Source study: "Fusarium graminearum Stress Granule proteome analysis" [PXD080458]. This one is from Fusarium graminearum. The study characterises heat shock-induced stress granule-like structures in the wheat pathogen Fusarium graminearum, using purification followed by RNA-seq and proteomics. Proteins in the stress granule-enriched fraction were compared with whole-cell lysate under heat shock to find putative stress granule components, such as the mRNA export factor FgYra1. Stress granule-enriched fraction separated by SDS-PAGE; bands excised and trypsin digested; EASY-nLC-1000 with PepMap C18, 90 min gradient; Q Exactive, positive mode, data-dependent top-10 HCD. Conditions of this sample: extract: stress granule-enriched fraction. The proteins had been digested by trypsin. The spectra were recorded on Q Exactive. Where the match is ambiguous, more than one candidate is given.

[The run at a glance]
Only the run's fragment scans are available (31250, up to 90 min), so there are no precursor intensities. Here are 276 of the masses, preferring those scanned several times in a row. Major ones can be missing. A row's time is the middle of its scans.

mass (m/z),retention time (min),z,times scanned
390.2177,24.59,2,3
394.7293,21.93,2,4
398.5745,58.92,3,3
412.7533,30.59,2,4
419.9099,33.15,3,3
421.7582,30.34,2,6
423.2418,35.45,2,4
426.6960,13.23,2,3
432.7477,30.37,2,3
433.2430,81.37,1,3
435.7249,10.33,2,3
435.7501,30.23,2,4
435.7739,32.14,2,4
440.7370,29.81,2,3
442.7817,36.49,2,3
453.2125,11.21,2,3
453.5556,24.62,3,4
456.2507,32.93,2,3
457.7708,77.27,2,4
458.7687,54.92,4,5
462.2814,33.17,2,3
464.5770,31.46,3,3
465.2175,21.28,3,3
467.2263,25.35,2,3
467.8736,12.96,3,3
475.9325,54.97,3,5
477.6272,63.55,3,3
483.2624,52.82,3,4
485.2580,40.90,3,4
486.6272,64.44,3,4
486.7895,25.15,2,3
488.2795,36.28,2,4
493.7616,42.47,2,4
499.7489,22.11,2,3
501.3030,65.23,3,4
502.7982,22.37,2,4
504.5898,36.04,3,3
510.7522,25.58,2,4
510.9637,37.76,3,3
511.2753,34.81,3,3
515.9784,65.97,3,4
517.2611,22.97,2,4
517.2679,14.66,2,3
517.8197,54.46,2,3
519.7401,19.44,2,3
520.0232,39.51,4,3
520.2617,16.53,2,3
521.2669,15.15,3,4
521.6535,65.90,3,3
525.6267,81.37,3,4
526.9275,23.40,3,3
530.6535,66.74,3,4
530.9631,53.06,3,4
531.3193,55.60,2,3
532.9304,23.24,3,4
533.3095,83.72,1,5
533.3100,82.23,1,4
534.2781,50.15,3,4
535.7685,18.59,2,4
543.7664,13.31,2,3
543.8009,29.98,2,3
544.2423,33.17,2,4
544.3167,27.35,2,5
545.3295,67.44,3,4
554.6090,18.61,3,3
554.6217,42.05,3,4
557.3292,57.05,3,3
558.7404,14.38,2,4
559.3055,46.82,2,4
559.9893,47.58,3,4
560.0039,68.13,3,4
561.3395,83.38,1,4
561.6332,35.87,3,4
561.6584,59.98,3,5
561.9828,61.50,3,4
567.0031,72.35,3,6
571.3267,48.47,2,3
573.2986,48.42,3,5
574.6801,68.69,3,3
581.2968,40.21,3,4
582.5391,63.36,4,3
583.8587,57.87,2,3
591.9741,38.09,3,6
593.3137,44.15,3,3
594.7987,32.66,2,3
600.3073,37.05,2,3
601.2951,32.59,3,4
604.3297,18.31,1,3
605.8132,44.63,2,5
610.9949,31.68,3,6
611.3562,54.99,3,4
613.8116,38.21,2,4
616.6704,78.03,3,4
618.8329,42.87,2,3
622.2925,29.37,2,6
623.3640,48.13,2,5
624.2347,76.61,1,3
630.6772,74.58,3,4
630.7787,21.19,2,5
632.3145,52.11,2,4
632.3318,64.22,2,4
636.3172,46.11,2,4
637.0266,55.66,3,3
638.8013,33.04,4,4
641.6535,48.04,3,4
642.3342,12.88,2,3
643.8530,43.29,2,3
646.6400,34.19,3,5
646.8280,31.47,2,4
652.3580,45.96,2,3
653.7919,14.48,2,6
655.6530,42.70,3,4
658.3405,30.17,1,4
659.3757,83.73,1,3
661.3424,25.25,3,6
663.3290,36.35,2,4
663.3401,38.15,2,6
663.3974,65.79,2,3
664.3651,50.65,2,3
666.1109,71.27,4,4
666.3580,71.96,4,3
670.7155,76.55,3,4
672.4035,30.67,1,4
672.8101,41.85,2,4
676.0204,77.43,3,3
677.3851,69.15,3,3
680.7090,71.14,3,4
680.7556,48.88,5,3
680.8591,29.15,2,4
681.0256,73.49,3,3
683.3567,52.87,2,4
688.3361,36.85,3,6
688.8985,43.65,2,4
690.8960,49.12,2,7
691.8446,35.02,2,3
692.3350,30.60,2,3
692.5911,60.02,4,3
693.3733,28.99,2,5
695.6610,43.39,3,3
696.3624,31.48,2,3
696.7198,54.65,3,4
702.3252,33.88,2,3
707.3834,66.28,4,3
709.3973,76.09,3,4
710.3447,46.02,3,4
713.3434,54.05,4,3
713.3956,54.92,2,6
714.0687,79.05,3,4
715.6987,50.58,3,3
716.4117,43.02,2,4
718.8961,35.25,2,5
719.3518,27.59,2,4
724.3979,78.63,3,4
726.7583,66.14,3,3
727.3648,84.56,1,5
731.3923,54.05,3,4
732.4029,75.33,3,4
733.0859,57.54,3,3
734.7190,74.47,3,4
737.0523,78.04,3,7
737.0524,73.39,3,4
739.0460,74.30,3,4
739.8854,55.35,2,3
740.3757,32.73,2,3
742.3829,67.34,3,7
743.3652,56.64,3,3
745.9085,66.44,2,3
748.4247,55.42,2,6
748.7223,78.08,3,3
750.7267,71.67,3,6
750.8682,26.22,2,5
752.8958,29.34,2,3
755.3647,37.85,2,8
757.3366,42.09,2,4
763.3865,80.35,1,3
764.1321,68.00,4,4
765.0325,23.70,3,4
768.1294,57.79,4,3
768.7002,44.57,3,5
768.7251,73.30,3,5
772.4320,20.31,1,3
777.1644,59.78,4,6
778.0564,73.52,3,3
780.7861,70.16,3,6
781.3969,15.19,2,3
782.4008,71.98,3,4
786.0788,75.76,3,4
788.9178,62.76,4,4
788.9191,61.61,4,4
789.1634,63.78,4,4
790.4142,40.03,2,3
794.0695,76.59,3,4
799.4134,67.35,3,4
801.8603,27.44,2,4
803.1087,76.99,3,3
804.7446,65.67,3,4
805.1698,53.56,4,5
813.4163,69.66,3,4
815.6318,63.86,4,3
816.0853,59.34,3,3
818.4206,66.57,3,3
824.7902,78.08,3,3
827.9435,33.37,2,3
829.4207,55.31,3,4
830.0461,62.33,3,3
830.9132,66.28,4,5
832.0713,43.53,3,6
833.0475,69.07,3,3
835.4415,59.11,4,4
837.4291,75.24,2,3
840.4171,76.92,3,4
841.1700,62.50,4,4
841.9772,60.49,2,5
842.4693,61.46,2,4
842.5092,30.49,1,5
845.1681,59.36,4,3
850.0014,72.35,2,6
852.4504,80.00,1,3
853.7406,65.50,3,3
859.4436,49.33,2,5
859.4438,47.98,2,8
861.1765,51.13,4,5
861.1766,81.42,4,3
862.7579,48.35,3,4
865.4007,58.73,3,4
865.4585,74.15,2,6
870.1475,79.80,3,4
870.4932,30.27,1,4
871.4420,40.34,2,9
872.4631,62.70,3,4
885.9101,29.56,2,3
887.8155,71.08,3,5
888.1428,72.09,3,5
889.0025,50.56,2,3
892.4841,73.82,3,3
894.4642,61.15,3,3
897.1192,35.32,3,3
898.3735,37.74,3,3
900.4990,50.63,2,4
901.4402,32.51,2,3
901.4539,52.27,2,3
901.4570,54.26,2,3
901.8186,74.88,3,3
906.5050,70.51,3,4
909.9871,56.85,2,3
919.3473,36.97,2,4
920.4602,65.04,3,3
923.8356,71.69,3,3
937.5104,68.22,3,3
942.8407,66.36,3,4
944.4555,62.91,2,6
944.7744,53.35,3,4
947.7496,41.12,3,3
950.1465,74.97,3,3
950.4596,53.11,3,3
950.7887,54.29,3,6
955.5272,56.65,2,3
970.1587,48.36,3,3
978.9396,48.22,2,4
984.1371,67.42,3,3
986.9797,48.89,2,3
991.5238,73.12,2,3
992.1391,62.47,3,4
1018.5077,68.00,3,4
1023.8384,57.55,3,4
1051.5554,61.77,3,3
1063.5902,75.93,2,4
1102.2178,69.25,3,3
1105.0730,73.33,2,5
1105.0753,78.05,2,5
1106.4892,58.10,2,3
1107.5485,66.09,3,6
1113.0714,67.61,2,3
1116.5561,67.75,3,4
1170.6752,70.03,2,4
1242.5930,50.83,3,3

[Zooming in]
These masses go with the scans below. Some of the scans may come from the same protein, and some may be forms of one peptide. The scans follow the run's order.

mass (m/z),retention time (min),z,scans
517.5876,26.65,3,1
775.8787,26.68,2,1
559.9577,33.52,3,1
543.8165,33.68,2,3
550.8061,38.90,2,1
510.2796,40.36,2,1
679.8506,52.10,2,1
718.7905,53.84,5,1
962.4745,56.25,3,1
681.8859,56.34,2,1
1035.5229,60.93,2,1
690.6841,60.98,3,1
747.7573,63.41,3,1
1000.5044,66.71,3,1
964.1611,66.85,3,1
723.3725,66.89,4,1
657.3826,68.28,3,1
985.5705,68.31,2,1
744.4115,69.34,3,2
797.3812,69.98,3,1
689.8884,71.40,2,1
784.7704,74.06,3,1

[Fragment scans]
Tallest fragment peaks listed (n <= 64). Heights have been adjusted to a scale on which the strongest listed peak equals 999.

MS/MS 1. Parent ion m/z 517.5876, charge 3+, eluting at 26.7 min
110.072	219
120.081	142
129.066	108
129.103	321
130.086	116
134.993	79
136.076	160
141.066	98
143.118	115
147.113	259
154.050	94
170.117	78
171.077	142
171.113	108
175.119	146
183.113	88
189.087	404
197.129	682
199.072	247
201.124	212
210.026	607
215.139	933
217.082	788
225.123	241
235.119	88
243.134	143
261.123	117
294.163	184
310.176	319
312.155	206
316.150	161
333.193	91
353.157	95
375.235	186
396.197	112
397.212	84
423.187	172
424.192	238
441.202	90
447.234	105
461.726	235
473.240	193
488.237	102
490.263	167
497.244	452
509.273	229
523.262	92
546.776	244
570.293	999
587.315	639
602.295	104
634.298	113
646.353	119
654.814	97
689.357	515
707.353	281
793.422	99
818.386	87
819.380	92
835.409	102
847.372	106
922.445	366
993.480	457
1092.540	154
What each peak is: 147.11 y1 +K; 310.18 y2 +Y; 473.24 y3 +Y; 570.29 y4 +P; 707.35 y5 +H; 835.41 y6 +Q; 922.45 y7 +S; 461.73 y7 2+; 993.48 y8 +A; 497.24 y8 2+; 1092.54 y9 +V; 546.78 y9 2+; 654.81 y11 2+ +SE; 243.13 b2 +EL; 129.10 y1-H2O; 130.09 y1-NH3; 818.39 y6-NH3; 488.24 y8-H2O 2+; 602.30 y10-H2O 2+; 225.12 b2-H2O; 312.16 b3-H2O; 441.20 b4-H2O; 215.14 a2; 143.12 int. VA-CO; 171.11 int. VA; 183.11 int. LS-H2O; 189.09 int. SE-CO; 199.07 int. SE-H2O; 201.12 int. LS; 217.08 int. SE; 235.12 int. HP; 261.12 int. PY; 316.15 int. SEV; 353.16 int. SQH; 424.19 int. ASQH; 110.07 imm(H); 136.08 imm(Y)
Best candidate: ELSEVASQHPYYK
Certainty: 0.99
Runners-up: nothing close

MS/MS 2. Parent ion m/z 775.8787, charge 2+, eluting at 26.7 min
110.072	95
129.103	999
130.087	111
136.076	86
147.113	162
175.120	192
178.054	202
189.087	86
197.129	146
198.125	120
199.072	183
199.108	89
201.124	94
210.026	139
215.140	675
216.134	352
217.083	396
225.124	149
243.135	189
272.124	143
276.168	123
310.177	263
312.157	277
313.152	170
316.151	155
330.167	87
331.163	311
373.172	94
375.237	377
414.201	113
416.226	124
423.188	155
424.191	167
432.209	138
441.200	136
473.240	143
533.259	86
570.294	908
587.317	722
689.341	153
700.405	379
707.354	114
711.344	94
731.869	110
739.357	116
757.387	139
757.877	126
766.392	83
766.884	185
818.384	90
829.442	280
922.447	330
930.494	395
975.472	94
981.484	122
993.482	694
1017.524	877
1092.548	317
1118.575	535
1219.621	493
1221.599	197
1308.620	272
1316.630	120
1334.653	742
The same neutral mass as scan 1, in a different charge state and at about the same time. Shared peaks include that scan's y1, y2, y3, y4, y5, y7, y8 and y9.
What each peak is: 147.11 y1 +K; 310.18 y2 +Y; 473.24 y3 +Y; 570.29 y4 +P; 707.35 y5 +H; 922.45 y7 +SQ; 993.48 y8 +A; 1092.55 y9 +V; 1221.60 y10 +E; 1308.62 y11 +S; 243.14 b2 +EL; 330.17 b3 +S; 129.10 y1-H2O; 130.09 y1-NH3; 818.38 y6-NH3; 975.47 y8-H2O; 225.12 b2-H2O; 312.16 b3-H2O; 441.20 b4-H2O; 215.14 a2; 316.15 int. SEV; 424.19 int. PYY; 110.07 imm(H); 136.08 imm(Y)
Best candidate: ELSEVASQHPYYK
Certainty: 0.99
Runners-up: nothing close

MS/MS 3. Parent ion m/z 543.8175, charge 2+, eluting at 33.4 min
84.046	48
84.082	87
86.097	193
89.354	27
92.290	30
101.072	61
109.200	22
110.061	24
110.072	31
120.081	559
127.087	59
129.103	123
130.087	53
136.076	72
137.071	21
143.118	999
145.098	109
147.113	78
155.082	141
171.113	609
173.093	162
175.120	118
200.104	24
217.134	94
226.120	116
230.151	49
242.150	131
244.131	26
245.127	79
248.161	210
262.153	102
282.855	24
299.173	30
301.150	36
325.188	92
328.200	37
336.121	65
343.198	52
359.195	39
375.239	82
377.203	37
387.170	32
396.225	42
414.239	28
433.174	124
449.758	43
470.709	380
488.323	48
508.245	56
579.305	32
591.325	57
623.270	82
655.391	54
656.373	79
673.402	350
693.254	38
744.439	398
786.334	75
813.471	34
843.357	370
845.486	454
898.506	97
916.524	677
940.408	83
What each peak is: 175.12 y1 +R; 262.15 y2 +S; 375.24 y3 +L; 488.32 y4 +L; 673.40 y6 +QG; 744.44 y7 +A; 845.49 y8 +T; 916.52 y9 +A; 171.11 b2 +AV; 242.15 b3 +A; 343.20 b4 +T; 414.24 b5 +A; 245.13 y2-NH3; 655.39 y6-H2O; 656.37 y6-NH3; 328.20 y6-H2O 2+; 898.51 y9-H2O; 449.76 y9-H2O 2+; 325.19 b4-H2O; 396.23 b5-H2O; 143.12 a2; 145.10 int. AT-CO; 155.08 int. AT-H2O; 173.09 int. AT; 200.10 int. AQ; 226.12 int. ATA-H2O; 244.13 int. ATA; 299.17 int. QGL; 301.15 int. TAQ; 84.05 imm(Q-NH3); 86.10 imm(L/I); 101.07 imm(Q)
Best candidate: AVATAQGLLSR
Certainty: 0.99
Runners-up: nothing close
Another precursor seems to contribute: FPGYDMETK/2 at m/z 544.24, with 147.11 y1; 248.16 y2; 377.20 y3; 508.25 y4; 623.27 y5; 786.33 y6; 843.36 y7; 940.41 y8

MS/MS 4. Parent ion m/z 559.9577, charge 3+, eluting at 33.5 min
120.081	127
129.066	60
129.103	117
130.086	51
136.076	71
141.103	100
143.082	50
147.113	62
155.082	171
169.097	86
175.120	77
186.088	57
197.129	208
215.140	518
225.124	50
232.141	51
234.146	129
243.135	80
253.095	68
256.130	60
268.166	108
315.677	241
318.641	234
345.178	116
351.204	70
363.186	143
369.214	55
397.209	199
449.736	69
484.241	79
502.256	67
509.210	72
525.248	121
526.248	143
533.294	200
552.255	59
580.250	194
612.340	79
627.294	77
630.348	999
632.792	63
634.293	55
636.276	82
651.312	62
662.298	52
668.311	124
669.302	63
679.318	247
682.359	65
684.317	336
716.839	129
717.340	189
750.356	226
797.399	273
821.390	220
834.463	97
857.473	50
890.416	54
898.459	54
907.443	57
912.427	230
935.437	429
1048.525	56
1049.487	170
What each peak is: 147.11 y1 +K; 234.15 y2 +S; 363.19 y3 +E; 533.29 y5 +GI; 630.35 y6 +P; 315.68 y6 2+; 857.47 y8 +NL; 509.21 b5; 580.25 b6 +A; 679.32 b7 +V; 750.36 b8 +A; 821.39 b9 +A; 935.44 b10 +N; 1048.53 b11 +L; 129.10 y1-H2O; 130.09 y1-NH3; 345.18 y3-H2O; 612.34 y6-H2O; 662.30 b7-NH3; 552.26 a6; 907.44 a10; 143.08 int. AA; 155.08 int. PG; 186.09 int. AN; 268.17 int. LPG; 397.21 int. PGIE; 484.24 int. PGIES
Best candidate: GNEAHAVAANLPGIESK
Certainty: 0.99
Runners-up: nothing close
Another precursor seems to contribute: ELPASQHDLGTYMGR/3 at m/z 558.94, with 175.12 y1; 232.14 y2; 243.14 b2; 526.25 y4; 627.29 y5; 684.32 y6; 797.40 y7; 912.43 y8; 1049.49 y9

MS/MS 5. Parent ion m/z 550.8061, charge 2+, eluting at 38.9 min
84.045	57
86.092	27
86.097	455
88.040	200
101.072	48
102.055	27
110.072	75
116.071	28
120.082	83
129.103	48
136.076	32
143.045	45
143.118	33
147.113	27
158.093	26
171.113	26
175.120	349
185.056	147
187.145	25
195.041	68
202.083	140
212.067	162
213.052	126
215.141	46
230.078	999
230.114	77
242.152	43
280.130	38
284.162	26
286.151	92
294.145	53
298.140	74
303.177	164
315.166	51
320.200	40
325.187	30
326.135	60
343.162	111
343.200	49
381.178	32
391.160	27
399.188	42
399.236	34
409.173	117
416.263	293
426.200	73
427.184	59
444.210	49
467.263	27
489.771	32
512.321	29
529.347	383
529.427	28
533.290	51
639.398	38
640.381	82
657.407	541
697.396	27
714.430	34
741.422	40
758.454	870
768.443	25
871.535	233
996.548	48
What each peak is: 175.12 y1 +R; 303.18 y2 +Q; 416.26 y3 +I; 529.35 y4 +I; 657.41 y5 +Q; 758.45 y6 +T; 871.54 y7 +L; 230.08 b2 +DN; 343.16 b3 +L; 444.21 b4 +T; 158.09 y1-NH3; 286.15 y2-NH3; 399.24 y3-NH3; 512.32 y4-NH3; 640.38 y5-NH3; 741.42 y6-NH3; 212.07 b2-H2O; 213.05 b2-NH3; 326.14 b3-NH3; 426.20 b4-H2O; 427.18 b4-NH3; 88.04 a1; 202.08 a2; 315.17 a3; 187.15 int. LT-CO; 215.14 int. LT; 230.11 int. TQ; 242.15 int. QI; 325.19 int. LTQ-H2O; 343.20 int. LTQ; 84.05 imm(Q-NH3); 86.10 imm(L/I); 101.07 imm(Q)
Best candidate: DNLTQIIQR
Certainty: 0.99
Runners-up: nothing close

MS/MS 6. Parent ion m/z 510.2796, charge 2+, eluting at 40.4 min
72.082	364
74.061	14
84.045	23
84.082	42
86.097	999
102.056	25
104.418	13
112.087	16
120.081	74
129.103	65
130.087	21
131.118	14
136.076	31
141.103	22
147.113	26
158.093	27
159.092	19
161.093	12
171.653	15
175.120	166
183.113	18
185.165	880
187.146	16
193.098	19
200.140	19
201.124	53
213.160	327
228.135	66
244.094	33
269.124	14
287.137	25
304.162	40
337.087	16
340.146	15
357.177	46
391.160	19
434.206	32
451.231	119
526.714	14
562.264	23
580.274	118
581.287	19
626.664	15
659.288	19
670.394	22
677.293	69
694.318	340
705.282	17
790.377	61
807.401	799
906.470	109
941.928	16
What each peak is: 175.12 y1 +R; 304.16 y2 +E; 451.23 y3 +F; 580.27 y4 +E; 694.32 y5 +N; 807.40 y6 +L; 906.47 y7 +V; 213.16 b2 +LV; 158.09 y1-NH3; 287.14 y2-NH3; 434.21 y3-NH3; 562.26 y4-H2O; 677.29 y5-NH3; 790.38 y6-NH3; 185.17 a2; 200.14 int. LN-CO; 228.14 int. LN; 244.09 int. NE; 357.18 int. LNE; 391.16 int. NEF; 72.08 imm(V); 84.05 imm(E-H2O); 86.10 imm(L/I); 102.06 imm(E); 112.09 imm(R-NH3); 120.08 imm(F)
Best candidate: LVLNEFER
Certainty: 0.99
Runners-up: nothing close

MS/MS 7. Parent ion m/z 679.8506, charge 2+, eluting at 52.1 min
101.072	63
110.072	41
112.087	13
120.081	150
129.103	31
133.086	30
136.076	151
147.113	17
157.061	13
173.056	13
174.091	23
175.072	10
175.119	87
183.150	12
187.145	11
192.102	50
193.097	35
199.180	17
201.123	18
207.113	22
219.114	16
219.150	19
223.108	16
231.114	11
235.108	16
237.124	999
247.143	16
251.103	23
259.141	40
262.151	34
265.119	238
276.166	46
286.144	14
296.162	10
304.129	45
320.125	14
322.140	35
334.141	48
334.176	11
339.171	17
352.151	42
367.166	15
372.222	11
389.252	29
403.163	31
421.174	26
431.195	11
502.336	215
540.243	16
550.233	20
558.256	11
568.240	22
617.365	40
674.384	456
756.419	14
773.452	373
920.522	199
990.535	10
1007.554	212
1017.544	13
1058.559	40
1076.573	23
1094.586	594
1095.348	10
What each peak is: 175.12 y1 +R; 276.17 y2 +T; 389.25 y3 +I; 502.34 y4 +L; 617.37 y5 +D; 674.38 y6 +G; 773.45 y7 +V; 920.52 y8 +F; 1007.55 y9 +S; 1094.59 y10 +S; 265.12 b2 +TY; 352.15 b3 +S; 259.14 y2-NH3; 372.22 y3-NH3; 756.42 y7-NH3; 990.54 y9-NH3; 1076.57 y10-H2O; 334.14 b3-H2O; 421.17 b4-H2O; 568.24 b5-H2O; 237.12 a2; 157.06 int. SS-H2O; 173.06 int. GD; 175.07 int. SS; 207.11 int. SF-CO; 219.15 int. FV-CO; 223.11 int. YS-CO; 235.11 int. SF; 247.14 int. FV; 251.10 int. YS; 304.13 int. SSF-H2O; 322.14 int. SSF; 334.18 int. SFV; 112.09 imm(R-NH3); 120.08 imm(F); 136.08 imm(Y)
Best candidate: TYSSFVGDLITR
Certainty: 0.99
Runners-up: nothing close

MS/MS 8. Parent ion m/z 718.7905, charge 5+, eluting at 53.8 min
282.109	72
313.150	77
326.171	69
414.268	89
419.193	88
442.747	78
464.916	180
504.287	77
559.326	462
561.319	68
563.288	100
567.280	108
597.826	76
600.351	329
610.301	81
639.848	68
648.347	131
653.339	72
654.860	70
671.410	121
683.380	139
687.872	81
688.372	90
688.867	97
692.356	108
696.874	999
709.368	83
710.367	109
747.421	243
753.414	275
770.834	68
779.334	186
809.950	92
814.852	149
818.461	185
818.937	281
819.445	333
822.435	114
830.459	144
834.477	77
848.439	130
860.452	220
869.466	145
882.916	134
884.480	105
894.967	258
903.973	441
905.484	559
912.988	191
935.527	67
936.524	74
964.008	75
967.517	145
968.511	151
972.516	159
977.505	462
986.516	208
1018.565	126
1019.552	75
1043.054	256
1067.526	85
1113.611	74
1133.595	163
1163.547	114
What each peak is: 683.38 y6; 830.46 y7 +F; 967.52 y8 +H; 597.83 y10 2+ +NL; 648.35 y11 2+ +T; 696.87 y12 2+ +P; 464.92 y12 3+; 753.41 y13 2+ +I; 809.95 y14 2+ +L; 1113.61 b11; 818.94 b16 2+; 869.47 b17 2+ +T; 912.99 b18 2+ +S; 986.52 b19 2+ +F; 1043.05 b20 2+ +L; 687.87 y12-H2O 2+; 688.37 y12-NH3 2+; 968.51 y17-H2O 2+; 1133.60 y20-NH3 2+; 688.87 b14-H2O 2+; 860.45 b17-H2O 2+; 903.97 b18-H2O 2+; 977.51 b19-H2O 2+; 313.15 int. PTN; 710.37 int. PTNLHF; 819.45 b16 2+ iso1
Best candidate: SSASLRPLTLSHGSLETSFLIPTNLHFHASQLK
Certainty: 0.90
Runners-up: nothing close

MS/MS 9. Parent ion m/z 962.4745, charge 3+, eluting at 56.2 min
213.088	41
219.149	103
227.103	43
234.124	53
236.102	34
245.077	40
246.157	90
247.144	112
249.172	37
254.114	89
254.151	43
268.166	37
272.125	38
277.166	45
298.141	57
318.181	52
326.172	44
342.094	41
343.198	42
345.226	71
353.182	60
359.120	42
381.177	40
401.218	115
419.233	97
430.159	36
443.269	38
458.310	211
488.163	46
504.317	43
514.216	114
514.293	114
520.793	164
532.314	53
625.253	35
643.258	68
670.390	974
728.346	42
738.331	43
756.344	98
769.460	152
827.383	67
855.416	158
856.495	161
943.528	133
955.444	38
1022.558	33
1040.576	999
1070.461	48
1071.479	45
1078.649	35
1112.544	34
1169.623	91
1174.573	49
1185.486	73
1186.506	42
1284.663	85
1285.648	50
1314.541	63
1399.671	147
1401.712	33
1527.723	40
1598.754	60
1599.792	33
What each peak is: 246.16 y2 +AR; 345.23 y3 +V; 458.31 y4 +L; 670.39 y6 +PD; 769.46 y7 +V; 856.50 y8 +S; 943.53 y9 +S; 1040.58 y10 +P; 520.79 y10 2+; 1169.62 y11 +E; 1284.66 y12 +D; 1399.67 y13 +D; 1527.72 y14 +Q; 1598.75 y15 +A; 247.14 b2 +FV; 318.18 b3 +A; 419.23 b4 +T; 532.31 b5 +L; 1174.57 b11; 1022.56 y10-H2O; 401.22 b4-H2O; 219.15 a2; 504.32 a5; 213.09 int. PD; 227.10 int. PE; 245.08 int. DE; 254.11 int. PSS-H2O; 272.13 int. PSS; 298.14 int. PEA; 326.17 int. PDL; 359.12 int. QDD; 430.16 int. AQDD; 488.16 int. QDDE; 514.22 int. PEATD; 643.26 int. PEATDE
Best candidate: FVATLPEATDELAQDDEPSSVPDLVAR
Certainty: 0.99
Runners-up: nothing close

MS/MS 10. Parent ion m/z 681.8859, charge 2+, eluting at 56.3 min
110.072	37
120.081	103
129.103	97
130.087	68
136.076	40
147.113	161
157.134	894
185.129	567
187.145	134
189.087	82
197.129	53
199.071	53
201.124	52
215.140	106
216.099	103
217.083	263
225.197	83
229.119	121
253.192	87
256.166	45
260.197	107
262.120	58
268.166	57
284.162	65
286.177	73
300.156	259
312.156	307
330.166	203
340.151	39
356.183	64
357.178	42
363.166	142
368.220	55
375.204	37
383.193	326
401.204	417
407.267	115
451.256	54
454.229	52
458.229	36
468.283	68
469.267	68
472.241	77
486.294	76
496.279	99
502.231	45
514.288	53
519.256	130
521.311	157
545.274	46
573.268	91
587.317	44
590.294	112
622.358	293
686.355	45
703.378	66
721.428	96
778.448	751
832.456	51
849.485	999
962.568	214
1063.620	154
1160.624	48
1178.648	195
What each peak is: 147.11 y1 +K; 260.20 y2 +I; 407.27 y3 +F; 521.31 y4 +N; 622.36 y5 +T; 721.43 y6 +V; 778.45 y7 +G; 849.49 y8 +A; 962.57 y9 +L; 1063.62 y10 +T; 1178.65 y11 +D; 185.13 b2 +AL; 300.16 b3 +D; 401.20 b4 +T; 514.29 b5 +L; 129.10 y1-H2O; 130.09 y1-NH3; 832.46 y8-NH3; 1160.62 y11-H2O; 383.19 b4-H2O; 496.28 b5-H2O; 157.13 a2; 486.29 a5; 187.15 int. TL-CO; 189.09 int. DT-CO; 197.13 int. TL-H2O; 199.07 int. DT-H2O; 201.12 int. VT; 215.14 int. TL; 216.10 int. TN; 217.08 int. DT; 229.12 int. LD; 262.12 int. NF; 268.17 int. TLA-H2O; 286.18 int. TLA; 312.16 int. LDT-H2O; 330.17 int. LDT; 363.17 int. TNF; 375.20 int. NFI; 120.08 imm(F)
Best candidate: ALDTLAGVTNFIK
Certainty: 0.99
Runners-up: nothing close

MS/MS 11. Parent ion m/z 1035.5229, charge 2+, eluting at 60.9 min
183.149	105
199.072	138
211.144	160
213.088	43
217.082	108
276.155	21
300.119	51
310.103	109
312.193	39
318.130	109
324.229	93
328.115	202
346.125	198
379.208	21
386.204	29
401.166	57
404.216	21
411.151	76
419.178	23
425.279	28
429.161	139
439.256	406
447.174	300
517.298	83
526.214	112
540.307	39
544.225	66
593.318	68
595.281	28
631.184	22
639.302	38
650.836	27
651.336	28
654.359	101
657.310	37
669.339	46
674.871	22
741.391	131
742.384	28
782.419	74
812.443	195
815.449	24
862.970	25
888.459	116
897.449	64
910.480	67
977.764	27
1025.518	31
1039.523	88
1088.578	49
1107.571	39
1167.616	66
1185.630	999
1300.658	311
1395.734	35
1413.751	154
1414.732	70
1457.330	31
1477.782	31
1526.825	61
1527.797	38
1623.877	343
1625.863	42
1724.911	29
What each peak is: 276.16 y2 +EK; 404.22 y3 +Q; 517.30 y4 +L; 654.36 y5 +H; 741.39 y6 +S; 888.46 y7 +F; 1088.58 y9 +SL; 1185.63 y10 +P; 593.32 y10 2+; 1300.66 y11 +D; 650.84 y11 2+; 1413.75 y12 +L; 1526.83 y13 +L; 1623.88 y14 +P; 812.44 y14 2+; 1724.91 y15 +T; 862.97 y15 2+; 217.08 b2 +[Acetyl]-SS; 346.13 b3 +E; 447.17 b4 +T; 544.23 b5 +P; 657.31 b6 +L; 386.20 y3-H2O; 1167.62 y10-H2O; 1395.73 y12-H2O; 199.07 b2-H2O; 328.12 b3-H2O; 429.16 b4-H2O; 526.21 b5-H2O; 639.30 b6-H2O; 318.13 a3; 419.18 a4; 183.15 int. PL-CO; 211.14 int. PL; 213.09 int. DP; 300.12 int. DPS; 312.19 int. TPL; 324.23 int. PLL; 379.21 int. HLQ; 425.28 int. TPLL; 439.26 int. PLLD; 669.34 int. PSLFSH; 651.34 y11 2+ iso1
Best candidate: [Acetyl]-SSETPLLDPSLFSHLQEK
Certainty: 0.99
Runners-up: nothing close

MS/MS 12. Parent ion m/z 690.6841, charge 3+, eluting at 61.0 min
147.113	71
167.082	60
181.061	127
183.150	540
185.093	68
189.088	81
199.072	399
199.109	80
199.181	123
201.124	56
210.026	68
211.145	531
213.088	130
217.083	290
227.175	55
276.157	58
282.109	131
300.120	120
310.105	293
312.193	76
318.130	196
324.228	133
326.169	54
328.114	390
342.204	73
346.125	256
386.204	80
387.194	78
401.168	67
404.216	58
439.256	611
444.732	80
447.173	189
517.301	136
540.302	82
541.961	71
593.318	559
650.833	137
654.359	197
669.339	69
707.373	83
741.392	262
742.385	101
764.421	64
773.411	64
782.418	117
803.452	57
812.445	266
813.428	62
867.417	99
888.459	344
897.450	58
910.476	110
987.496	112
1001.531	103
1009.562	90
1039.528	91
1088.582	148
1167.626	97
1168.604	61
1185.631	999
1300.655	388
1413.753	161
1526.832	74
Same neutral mass as scan 11, at another charge and at about the same time. The peaks in common include that scan's y9, y10, y10 2+, y11, y11 2+, y12, y13 and y14 2+.
What each peak is: 147.11 y1 +K; 276.16 y2 +E; 404.22 y3 +Q; 517.30 y4 +L; 654.36 y5 +H; 741.39 y6 +S; 888.46 y7 +F; 444.73 y7 2+; 1088.58 y9 +SL; 1185.63 y10 +P; 593.32 y10 2+; 1300.66 y11 +D; 650.83 y11 2+; 1413.75 y12 +L; 707.37 y12 2+; 1526.83 y13 +L; 812.45 y14 2+ +P; 217.08 b2 +[Acetyl]-SS; 346.13 b3 +E; 447.17 b4 +T; 386.20 y3-H2O; 387.19 y3-NH3; 1167.63 y10-H2O; 1168.60 y10-NH3; 199.07 b2-H2O; 328.11 b3-H2O; 867.42 b8-H2O; 189.09 a2; 318.13 a3; 167.08 int. PS-H2O; 183.15 int. PL-CO; 185.09 int. PS; 199.11 int. TP; 199.18 int. LL-CO; 201.12 int. SL; 211.15 int. PL; 213.09 int. DP; 227.18 int. LL; 282.11 int. DPS-H2O; 300.12 int. DPS; 312.19 int. TPL; 324.23 int. PLL; 342.20 int. LLD; 439.26 int. PLLD; 669.34 int. PSLFSH
Best candidate: [Acetyl]-SSETPLLDPSLFSHLQEK
Certainty: 0.99
Runners-up: nothing close

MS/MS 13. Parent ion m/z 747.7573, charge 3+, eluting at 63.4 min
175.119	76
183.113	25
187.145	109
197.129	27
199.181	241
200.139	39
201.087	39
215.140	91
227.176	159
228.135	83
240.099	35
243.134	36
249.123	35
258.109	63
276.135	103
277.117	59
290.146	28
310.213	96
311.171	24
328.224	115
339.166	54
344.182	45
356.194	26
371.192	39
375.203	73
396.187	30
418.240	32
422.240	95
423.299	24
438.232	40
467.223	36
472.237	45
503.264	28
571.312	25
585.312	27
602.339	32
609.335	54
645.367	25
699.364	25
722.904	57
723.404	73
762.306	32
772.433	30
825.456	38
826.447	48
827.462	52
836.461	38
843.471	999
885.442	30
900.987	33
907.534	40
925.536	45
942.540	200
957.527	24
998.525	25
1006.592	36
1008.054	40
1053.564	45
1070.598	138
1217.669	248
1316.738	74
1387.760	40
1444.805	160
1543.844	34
What each peak is: 175.12 y1 +R; 290.15 y2 +D; 418.24 y3 +K; 645.37 y5 +NL; 843.47 y7 +PT; 422.24 y7 2+; 942.54 y8 +V; 1070.60 y9 +Q; 1217.67 y10 +F; 609.34 y10 2+; 1316.74 y11 +V; 1387.76 y12 +A; 1444.81 y13 +G; 722.90 y13 2+; 1543.84 y14 +V; 772.43 y14 2+; 836.46 y15 2+ +Q; 900.99 y16 2+ +E; 957.53 y17 2+ +L; 1008.05 y18 2+ +T; 227.18 b2 +LL; 328.22 b3 +T; 925.54 b9; 825.46 y7-H2O; 826.45 y7-NH3; 1053.56 y9-NH3; 827.46 y15-H2O 2+; 310.21 b3-H2O; 423.30 b4-H2O; 907.53 b9-H2O; 1006.59 b10-H2O; 199.18 a2; 187.15 int. LT-CO; 197.13 int. VP; 200.14 int. QV-CO; 215.14 int. LT; 228.14 int. QV; 240.10 int. EQ-H2O; 243.13 int. LE; 258.11 int. EQ; 276.14 int. FQ; 344.18 int. TLE; 356.19 int. QVGA; 371.19 int. LEQ; 375.20 int. VFQ; 723.40 y13 2+ iso1
Best candidate: LLTLEQVGAVFQVPTNLKDR
Certainty: 0.99
Runners-up: nothing close

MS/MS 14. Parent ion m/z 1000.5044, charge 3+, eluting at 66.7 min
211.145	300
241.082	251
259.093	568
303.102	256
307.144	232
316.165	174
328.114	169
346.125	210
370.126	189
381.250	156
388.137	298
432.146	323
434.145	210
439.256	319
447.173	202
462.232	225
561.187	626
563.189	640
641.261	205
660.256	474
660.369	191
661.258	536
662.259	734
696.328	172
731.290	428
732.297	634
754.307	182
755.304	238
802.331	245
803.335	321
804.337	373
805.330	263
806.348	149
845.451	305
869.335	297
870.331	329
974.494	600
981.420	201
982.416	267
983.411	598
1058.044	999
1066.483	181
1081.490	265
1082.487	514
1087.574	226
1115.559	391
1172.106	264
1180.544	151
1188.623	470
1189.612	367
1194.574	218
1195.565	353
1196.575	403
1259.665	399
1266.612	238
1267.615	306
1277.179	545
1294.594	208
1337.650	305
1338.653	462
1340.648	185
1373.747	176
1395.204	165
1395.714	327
Compared with scan 11, this peptide measures about 929.46 Da heavier. The peaks in common include that scan's b3 and b4. Moved by the same mass, divided by the ion's charge: scan 11's y10 2+ to 1058.04 (y18 2+ here), y11 2+ to 1115.56 (y19 2+ here), y14 2+ to 1277.18 (y22 2+ here).
What each peak is: 1058.04 y18 2+; 1115.56 y19 2+ +D; 1172.11 y20 2+ +L; 1277.18 y22 2+ +PL; 346.13 b3 +[Acetyl]-SSE; 447.17 b4 +T; 328.11 b3-H2O; 1196.58 b21-NH3 2+
Best candidate: [Acetyl]-SSETPLLDPSLFSHLQEKLDEETSVR
Certainty: 0.60
Runners-up: nothing close

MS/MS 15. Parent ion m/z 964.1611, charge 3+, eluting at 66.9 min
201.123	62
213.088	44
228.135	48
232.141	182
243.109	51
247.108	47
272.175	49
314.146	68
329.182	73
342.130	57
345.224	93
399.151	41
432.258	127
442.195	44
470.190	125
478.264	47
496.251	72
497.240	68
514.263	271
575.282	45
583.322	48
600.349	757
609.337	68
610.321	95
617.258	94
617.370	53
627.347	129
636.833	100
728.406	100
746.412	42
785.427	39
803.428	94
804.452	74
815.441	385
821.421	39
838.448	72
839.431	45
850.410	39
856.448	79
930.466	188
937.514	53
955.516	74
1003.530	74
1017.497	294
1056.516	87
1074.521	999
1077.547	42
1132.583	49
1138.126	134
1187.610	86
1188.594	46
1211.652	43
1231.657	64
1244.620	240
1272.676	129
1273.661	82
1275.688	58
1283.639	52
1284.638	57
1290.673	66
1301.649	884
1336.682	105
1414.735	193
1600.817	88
What each peak is: 232.14 y2 +GR; 345.22 y3 +L; 432.26 y4 +S; 600.35 y6 +PA; 728.41 y7 +Q; 815.44 y8 +S; 930.47 y9 +D; 1017.50 y10 +S; 1074.52 y11 +G; 1187.61 y12 +L; 1244.62 y13 +G; 1301.65 y14 +G; 1414.74 y15 +L; 1600.82 y16 +W; 1132.58 y23 2+; 201.12 b2 +TV; 329.18 b3 +Q; 514.26 b5 +NA; 627.35 b6 +I; 785.43 b8 +GT; 856.45 b9 +A; 955.52 b10 +V; 1290.67 b13 +YTA; 583.32 y6-NH3; 1056.52 y11-H2O; 1283.64 y14-H2O; 1336.68 y27-H2O 2+; 496.25 b5-H2O; 497.24 b5-NH3; 609.34 b6-H2O; 610.32 b6-NH3; 838.45 b9-H2O; 839.43 b9-NH3; 937.51 b10-H2O; 1272.68 b13-H2O; 1273.66 b13-NH3; 228.14 int. VQ; 243.11 int. QN; 314.15 int. QNA; 1284.64 y14-H2O iso1
Best candidate: TVQNAIGTAVYTAWLGGLGSDSQPASLGR
Certainty: 0.99
Runners-up: nothing close

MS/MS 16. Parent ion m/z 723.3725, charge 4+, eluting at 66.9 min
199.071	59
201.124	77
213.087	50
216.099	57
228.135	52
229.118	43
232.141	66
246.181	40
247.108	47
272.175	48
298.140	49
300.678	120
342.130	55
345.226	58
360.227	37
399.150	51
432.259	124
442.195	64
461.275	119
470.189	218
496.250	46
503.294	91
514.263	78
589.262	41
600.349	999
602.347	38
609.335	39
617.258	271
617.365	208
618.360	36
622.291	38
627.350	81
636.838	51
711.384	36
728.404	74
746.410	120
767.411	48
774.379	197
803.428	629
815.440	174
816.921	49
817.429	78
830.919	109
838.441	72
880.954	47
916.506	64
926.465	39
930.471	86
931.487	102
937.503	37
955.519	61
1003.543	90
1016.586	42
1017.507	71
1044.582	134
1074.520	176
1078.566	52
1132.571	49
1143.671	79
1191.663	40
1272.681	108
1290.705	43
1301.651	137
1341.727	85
Same neutral mass as scan 15, in a different charge state and at about the same time. The peaks in common include scan 15's y6, y7, y8, y9, y10, y11, y14 and y23 2+.
What each peak is: 232.14 y2 +GR; 345.23 y3 +L; 432.26 y4 +S; 503.29 y5 +A; 600.35 y6 +P; 300.68 y6 2+; 728.40 y7 +Q; 815.44 y8 +S; 930.47 y9 +D; 1017.51 y10 +S; 1074.52 y11 +G; 1301.65 y14 +GGL; 1132.57 y23 2+; 201.12 b2 +TV; 514.26 b5 +QNA; 627.35 b6 +I; 955.52 b10; 711.38 y7-NH3; 496.25 b5-H2O; 609.34 b6-H2O; 767.41 b8-H2O; 838.44 b9-H2O; 216.10 int. SQ; 228.14 int. VQ
Best candidate: TVQNAIGTAVYTAWLGGLGSDSQPASLGR
Certainty: 0.99
Runners-up: nothing close

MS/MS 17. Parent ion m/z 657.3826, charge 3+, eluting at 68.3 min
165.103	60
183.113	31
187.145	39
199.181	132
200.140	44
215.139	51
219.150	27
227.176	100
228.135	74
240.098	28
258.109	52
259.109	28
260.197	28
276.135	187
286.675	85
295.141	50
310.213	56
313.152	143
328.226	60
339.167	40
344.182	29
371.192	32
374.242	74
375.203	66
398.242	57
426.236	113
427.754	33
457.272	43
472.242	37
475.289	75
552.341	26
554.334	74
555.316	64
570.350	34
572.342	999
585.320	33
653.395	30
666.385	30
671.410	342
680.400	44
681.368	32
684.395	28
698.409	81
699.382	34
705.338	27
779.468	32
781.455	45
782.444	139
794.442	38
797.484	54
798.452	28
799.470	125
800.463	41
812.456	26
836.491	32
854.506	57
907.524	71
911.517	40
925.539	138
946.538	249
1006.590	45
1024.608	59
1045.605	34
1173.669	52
Relative to scan 13, this peptide measures about 271.12 Da lighter. Recurring here: scan 13's b2, b3 and b9. Moved by the same mass, divided by the ion's charge: that scan's y5 to 374.24 (y3 here), y7 to 572.34 (y5 here), y7 2+ to 286.68 (y5 2+ here), y8 to 671.41 (y6 here), y9 to 799.47 (y7 here).
What each peak is: 260.20 y2 +LK; 374.24 y3 +N; 475.29 y4 +T; 572.34 y5 +P; 286.68 y5 2+; 671.41 y6 +V; 799.47 y7 +Q; 946.54 y8 +F; 1045.61 y9 +V; 1173.67 y11 +GA; 227.18 b2 +LL; 328.23 b3 +T; 570.35 b5 +LE; 698.41 b6 +Q; 797.48 b7 +V; 854.51 b8 +G; 925.54 b9 +A; 1024.61 b10 +V; 554.33 y5-H2O; 555.32 y5-NH3; 653.40 y6-H2O; 781.46 y7-H2O; 782.44 y7-NH3; 310.21 b3-H2O; 552.34 b5-H2O; 680.40 b6-H2O; 779.47 b7-H2O; 836.49 b8-H2O; 907.52 b9-H2O; 1006.59 b10-H2O; 199.18 a2; 187.15 int. LT-CO; 200.14 int. QV-CO; 215.14 int. LT; 228.14 int. QV; 240.10 int. EQ-H2O; 258.11 int. EQ; 276.14 int. FQ; 295.14 int. PTN-H2O; 313.15 int. PTN; 344.18 int. TLE; 371.19 int. LEQ; 375.20 int. VFQ; 426.24 int. QVPT; 472.24 int. TLEQ
Best candidate: LLTLEQVGAVFQVPTNLK
Certainty: 0.99
Runners-up: nothing close

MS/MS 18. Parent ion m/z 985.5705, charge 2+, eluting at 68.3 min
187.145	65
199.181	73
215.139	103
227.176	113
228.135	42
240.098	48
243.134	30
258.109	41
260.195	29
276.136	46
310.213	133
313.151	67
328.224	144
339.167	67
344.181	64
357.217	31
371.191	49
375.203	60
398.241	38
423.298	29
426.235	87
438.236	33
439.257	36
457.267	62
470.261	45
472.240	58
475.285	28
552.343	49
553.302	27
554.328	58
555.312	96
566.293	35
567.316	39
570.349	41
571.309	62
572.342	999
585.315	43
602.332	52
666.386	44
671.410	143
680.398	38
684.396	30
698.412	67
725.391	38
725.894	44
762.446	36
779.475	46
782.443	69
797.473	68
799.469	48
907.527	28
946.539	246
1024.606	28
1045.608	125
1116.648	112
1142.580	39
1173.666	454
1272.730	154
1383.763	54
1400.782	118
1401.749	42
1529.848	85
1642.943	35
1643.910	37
Same neutral mass as scan 17, in a different charge state and at about the same time. Recurring here: scan 17's y2, y4, y5, y6, y7, y8, y9 and y11.
What each peak is: 260.20 y2 +LK; 475.29 y4 +TN; 572.34 y5 +P; 671.41 y6 +V; 799.47 y7 +Q; 946.54 y8 +F; 1045.61 y9 +V; 1116.65 y10 +A; 1173.67 y11 +G; 1272.73 y12 +V; 1400.78 y13 +Q; 1529.85 y14 +E; 1642.94 y15 +L; 227.18 b2 +LL; 328.22 b3 +T; 570.35 b5 +LE; 698.41 b6 +Q; 797.47 b7 +V; 1024.61 b10 +GAV; 357.22 y3-NH3; 554.33 y5-H2O; 555.31 y5-NH3; 782.44 y7-NH3; 1383.76 y13-NH3; 310.21 b3-H2O; 423.30 b4-H2O; 552.34 b5-H2O; 680.40 b6-H2O; 779.48 b7-H2O; 907.53 b9-H2O; 199.18 a2; 187.15 int. LT-CO; 215.14 int. LT; 228.14 int. QV; 240.10 int. EQ-H2O; 243.13 int. LE; 258.11 int. EQ; 276.14 int. FQ; 313.15 int. PTN; 344.18 int. TLE; 371.19 int. LEQ; 375.20 int. VFQ; 426.24 int. QVPT; 457.27 int. LTLE; 470.26 int. LEQV; 472.24 int. TLEQ
Best candidate: LLTLEQVGAVFQVPTNLK
Certainty: 0.99
Runners-up: nothing close

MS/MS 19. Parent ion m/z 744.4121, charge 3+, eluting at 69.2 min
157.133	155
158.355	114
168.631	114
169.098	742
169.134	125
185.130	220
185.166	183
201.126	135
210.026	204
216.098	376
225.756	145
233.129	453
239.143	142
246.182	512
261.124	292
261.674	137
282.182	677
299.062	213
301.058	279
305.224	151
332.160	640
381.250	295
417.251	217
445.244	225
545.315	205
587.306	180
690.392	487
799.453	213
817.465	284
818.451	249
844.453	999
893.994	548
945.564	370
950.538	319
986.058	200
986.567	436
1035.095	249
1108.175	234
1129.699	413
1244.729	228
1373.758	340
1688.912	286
What each peak is: 246.18 y2 +VK; 817.47 y7; 945.56 y8 +K; 1129.70 y10 +AI; 1244.73 y11 +D; 1373.76 y12 +E; 844.45 y15 2+ +SQV; 893.99 y16 2+ +V; 950.54 y17 2+ +L; 986.06 y18 2+ +A; 261.12 b2 +YP; 332.16 b3 +A; 445.24 b4 +L; 799.45 y7-H2O; 233.13 a2; 417.25 a4; 157.13 int. AL-CO; 169.10 int. PA; 185.13 int. AL; 201.13 int. VT; 216.10 int. SQ; 282.18 int. PAL; 381.25 int. PALV; 986.57 y18 2+ iso1
Best candidate: YPALVSQVEDAIKEEVTIVK
Certainty: 0.99
Runners-up: nothing close

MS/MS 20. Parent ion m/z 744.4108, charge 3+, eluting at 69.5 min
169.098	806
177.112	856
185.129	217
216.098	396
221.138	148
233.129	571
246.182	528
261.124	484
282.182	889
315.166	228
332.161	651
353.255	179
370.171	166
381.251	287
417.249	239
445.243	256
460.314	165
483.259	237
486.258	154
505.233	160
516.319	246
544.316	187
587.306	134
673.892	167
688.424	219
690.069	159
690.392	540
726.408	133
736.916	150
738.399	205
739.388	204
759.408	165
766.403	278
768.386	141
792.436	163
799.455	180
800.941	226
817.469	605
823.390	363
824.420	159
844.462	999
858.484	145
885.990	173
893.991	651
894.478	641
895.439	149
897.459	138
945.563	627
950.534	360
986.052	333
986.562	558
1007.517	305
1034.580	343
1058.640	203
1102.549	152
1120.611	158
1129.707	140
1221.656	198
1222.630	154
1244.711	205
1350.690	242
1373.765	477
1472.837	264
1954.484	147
Same precursor as scan 19 and at about the same time. Recurring here: that scan's y7, y8, y11, y12, y15 2+, y16 2+, y17 2+ and y18 2+.
What each peak is: 246.18 y2 +VK; 460.31 y4 +TI; 688.42 y6 +EV; 817.47 y7 +E; 945.56 y8 +K; 1058.64 y9 +I; 1244.71 y11 +DA; 1373.77 y12 +E; 1472.84 y13 +V; 736.92 y13 2+; 800.94 y14 2+ +Q; 844.46 y15 2+ +S; 893.99 y16 2+ +V; 950.53 y17 2+ +L; 986.05 y18 2+ +A; 1034.58 y19 2+ +P; 261.12 b2 +YP; 332.16 b3 +A; 445.24 b4 +L; 544.32 b5 +V; 759.41 b7 +SQ; 858.48 b8 +V; 1102.55 b10 +ED; 799.46 y7-H2O; 792.44 y14-NH3 2+; 233.13 a2; 417.25 a4; 516.32 a5; 738.40 p-H2O 3+; 169.10 int. PA; 185.13 int. AL; 216.10 int. SQ; 282.18 int. PAL; 315.17 int. VSQ; 381.25 int. PALV; 486.26 int. KEEV; 986.56 y18 2+ iso1
Best candidate: YPALVSQVEDAIKEEVTIVK
Certainty: 0.99
Runners-up: nothing close

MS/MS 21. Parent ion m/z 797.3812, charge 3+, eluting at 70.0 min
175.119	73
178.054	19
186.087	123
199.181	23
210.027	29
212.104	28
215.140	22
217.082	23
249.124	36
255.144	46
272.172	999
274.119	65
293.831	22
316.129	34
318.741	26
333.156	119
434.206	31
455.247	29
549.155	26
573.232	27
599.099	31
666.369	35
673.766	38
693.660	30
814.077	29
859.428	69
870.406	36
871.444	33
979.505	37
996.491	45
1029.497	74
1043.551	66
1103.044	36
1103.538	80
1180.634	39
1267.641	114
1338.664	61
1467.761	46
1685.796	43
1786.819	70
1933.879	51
What each peak is: 175.12 y1 +R; 272.17 y2 +P; 859.43 y8; 1043.55 y10 +AL; 1267.64 y12 +SH; 1467.76 y14 +SL; 1029.50 y20 2+; 1103.04 y21 2+ +F; 186.09 b2 +NA; 333.16 b3 +F; 434.21 b4 +T; 255.14 y2-NH3; 316.13 b3-NH3; 215.14 int. TL; 217.08 int. TD; 249.12 int. FT; 1103.54 y21 2+ iso1
Best candidate: NAFTDTMAASLSHALNTLSGDPR
Certainty: 0.90
Runners-up: nothing close

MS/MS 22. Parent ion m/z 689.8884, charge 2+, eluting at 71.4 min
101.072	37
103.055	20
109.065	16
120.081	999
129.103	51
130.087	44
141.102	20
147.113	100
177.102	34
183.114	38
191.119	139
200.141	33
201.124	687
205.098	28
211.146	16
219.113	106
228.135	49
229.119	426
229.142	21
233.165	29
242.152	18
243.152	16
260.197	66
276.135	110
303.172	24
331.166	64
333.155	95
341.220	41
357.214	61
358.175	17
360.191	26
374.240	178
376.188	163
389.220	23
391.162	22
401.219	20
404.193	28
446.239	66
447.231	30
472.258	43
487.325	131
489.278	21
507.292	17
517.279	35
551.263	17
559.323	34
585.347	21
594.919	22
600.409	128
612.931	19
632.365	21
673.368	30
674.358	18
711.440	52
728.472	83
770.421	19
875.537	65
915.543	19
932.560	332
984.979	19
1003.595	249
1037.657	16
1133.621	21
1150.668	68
What each peak is: 147.11 y1 +K; 260.20 y2 +L; 374.24 y3 +N; 487.33 y4 +L; 600.41 y5 +L; 728.47 y6 +Q; 875.54 y7 +F; 932.56 y8 +G; 1003.60 y9 +A; 1150.67 y10 +F; 229.12 b2 +DL; 376.19 b3 +F; 129.10 y1-H2O; 130.09 y1-NH3; 357.21 y3-NH3; 711.44 y6-NH3; 358.18 b3-H2O; 201.12 a2; 177.10 int. GF-CO; 191.12 int. FA-CO; 200.14 int. LN-CO; 205.10 int. GF; 219.11 int. FA; 228.14 int. LN; 242.15 int. QL; 276.14 int. FQ; 333.16 int. GFQ; 341.22 int. LLN; 389.22 int. FQL; 404.19 int. AGFQ; 446.24 int. GFQL; 101.07 imm(Q); 120.08 imm(F)
Best candidate: DLFAGFQLLNLK
Certainty: 0.99
Runners-up: nothing close

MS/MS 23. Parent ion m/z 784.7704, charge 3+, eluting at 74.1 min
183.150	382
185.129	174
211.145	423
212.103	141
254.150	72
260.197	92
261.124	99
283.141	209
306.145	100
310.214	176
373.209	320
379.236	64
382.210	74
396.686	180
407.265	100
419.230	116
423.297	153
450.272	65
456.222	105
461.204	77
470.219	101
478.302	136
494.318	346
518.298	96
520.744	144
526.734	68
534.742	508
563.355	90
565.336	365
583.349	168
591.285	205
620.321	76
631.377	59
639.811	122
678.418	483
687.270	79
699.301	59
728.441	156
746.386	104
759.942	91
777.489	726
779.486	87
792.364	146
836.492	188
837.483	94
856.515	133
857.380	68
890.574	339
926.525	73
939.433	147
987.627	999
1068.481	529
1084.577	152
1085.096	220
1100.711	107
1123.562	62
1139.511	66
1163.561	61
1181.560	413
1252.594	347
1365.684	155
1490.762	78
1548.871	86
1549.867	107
What each peak is: 260.20 y2 +IK; 407.27 y3 +F; 478.30 y4 +A; 565.34 y5 +S; 678.42 y6 +I; 777.49 y7 +V; 890.57 y8 +L; 987.63 y9 +P; 494.32 y9 2+; 1100.71 y10 +L; 1548.87 y14; 185.13 b2 +LA; 1123.56 b11; 1252.59 b12 +E; 1365.68 b13 +L; 283.14 int. APN; 306.15 int. SAF; 310.21 int. PLV; 382.21 int. PNAV; 419.23 int. ISAF; 423.30 int. LPLV; 620.32 int. PNAVTH; 1549.87 y14 iso1
Best candidate: LAPNAVTHGDFELPLVISAFIK
Certainty: 0.99
Runners-up: nothing close

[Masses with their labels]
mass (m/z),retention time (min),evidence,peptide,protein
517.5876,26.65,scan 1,ELSEVASQHPYYK,Translin (A0A2H3FFC1)
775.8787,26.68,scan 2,ELSEVASQHPYYK,Translin (A0A2H3FFC1)
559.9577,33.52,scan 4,GNEAHAVAANLPGIESK,Fatty acid synthase subunit beta (A0A4U9ESD6)
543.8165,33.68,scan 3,AVATAQGLLSR,Translin (A0A2H3FFC1)
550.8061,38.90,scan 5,DNLTQIIQR,Translin (A0A2H3FFC1)
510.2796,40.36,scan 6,LVLNEFER,Fatty acid synthase subunit beta (A0A4U9ESD6)
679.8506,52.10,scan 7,TYSSFVGDLITR,Fatty acid synthase subunit beta (A0A4U9ESD6)
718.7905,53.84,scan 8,SSASLRPLTLSHGSLETSFLIPTNLHFHASQLK,Fatty acid synthase subunit beta (A0A4U9ESD6)
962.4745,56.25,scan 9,FVATLPEATDELAQDDEPSSVPDLVAR,Fatty acid synthase subunit beta (A0A4U9ESD6)
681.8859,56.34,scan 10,ALDTLAGVTNFIK,Fatty acid synthase subunit beta (A0A4U9ESD6)
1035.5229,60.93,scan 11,[Acetyl]-SSETPLLDPSLFSHLQEK,Translin (A0A2H3FFC1)
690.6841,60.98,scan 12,[Acetyl]-SSETPLLDPSLFSHLQEK,Translin (A0A2H3FFC1)
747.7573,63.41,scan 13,LLTLEQVGAVFQVPTNLKDR,Translin (A0A2H3FFC1)
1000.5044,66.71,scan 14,[Acetyl]-SSETPLLDPSLFSHLQEKLDEETSVR (uncertain),"Translin (A0A2H3FFC1), if the peptide is right"
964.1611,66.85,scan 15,TVQNAIGTAVYTAWLGGLGSDSQPASLGR,Translin (A0A2H3FFC1)
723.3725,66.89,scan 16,TVQNAIGTAVYTAWLGGLGSDSQPASLGR,Translin (A0A2H3FFC1)
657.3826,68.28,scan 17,LLTLEQVGAVFQVPTNLK,Translin (A0A2H3FFC1)
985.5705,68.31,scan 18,LLTLEQVGAVFQVPTNLK,Translin (A0A2H3FFC1)
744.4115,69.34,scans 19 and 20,YPALVSQVEDAIKEEVTIVK,Translin (A0A2H3FFC1)
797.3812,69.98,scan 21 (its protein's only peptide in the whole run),NAFTDTMAASLSHALNTLSGDPR,Enoyl-CoA hydratase (A0A2H3HBY4) (rests on one peptide)
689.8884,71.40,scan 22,DLFAGFQLLNLK,Translin (A0A2H3FFC1)
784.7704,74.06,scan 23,LAPNAVTHGDFELPLVISAFIK,Translin (A0A2H3FFC1)

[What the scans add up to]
- Scans 1, 2, 3, 5, 11, 12, 13, 15, 16, 17, 18, 19, 20, 22 and 23: 10 peptides of Translin (FUG_LOCUS34944, A0A2H3FFC1, Gibberella zeae). These scans cover residues 2-19, 28-36, 40-50, 59-91, 99-147 and 171-204 of its 249 residues. Scan 14 may belong here too.
- Scans 4, 6, 7, 8, 9 and 10: 6 peptides of Fatty acid synthase subunit beta (FUG_LOCUS541758, A0A4U9ESD6, Gibberella zeae). These scans cover residues 17-49, 52-78, 104-111, 116-132, 192-203 and 1937-1949 of its 2104 residues.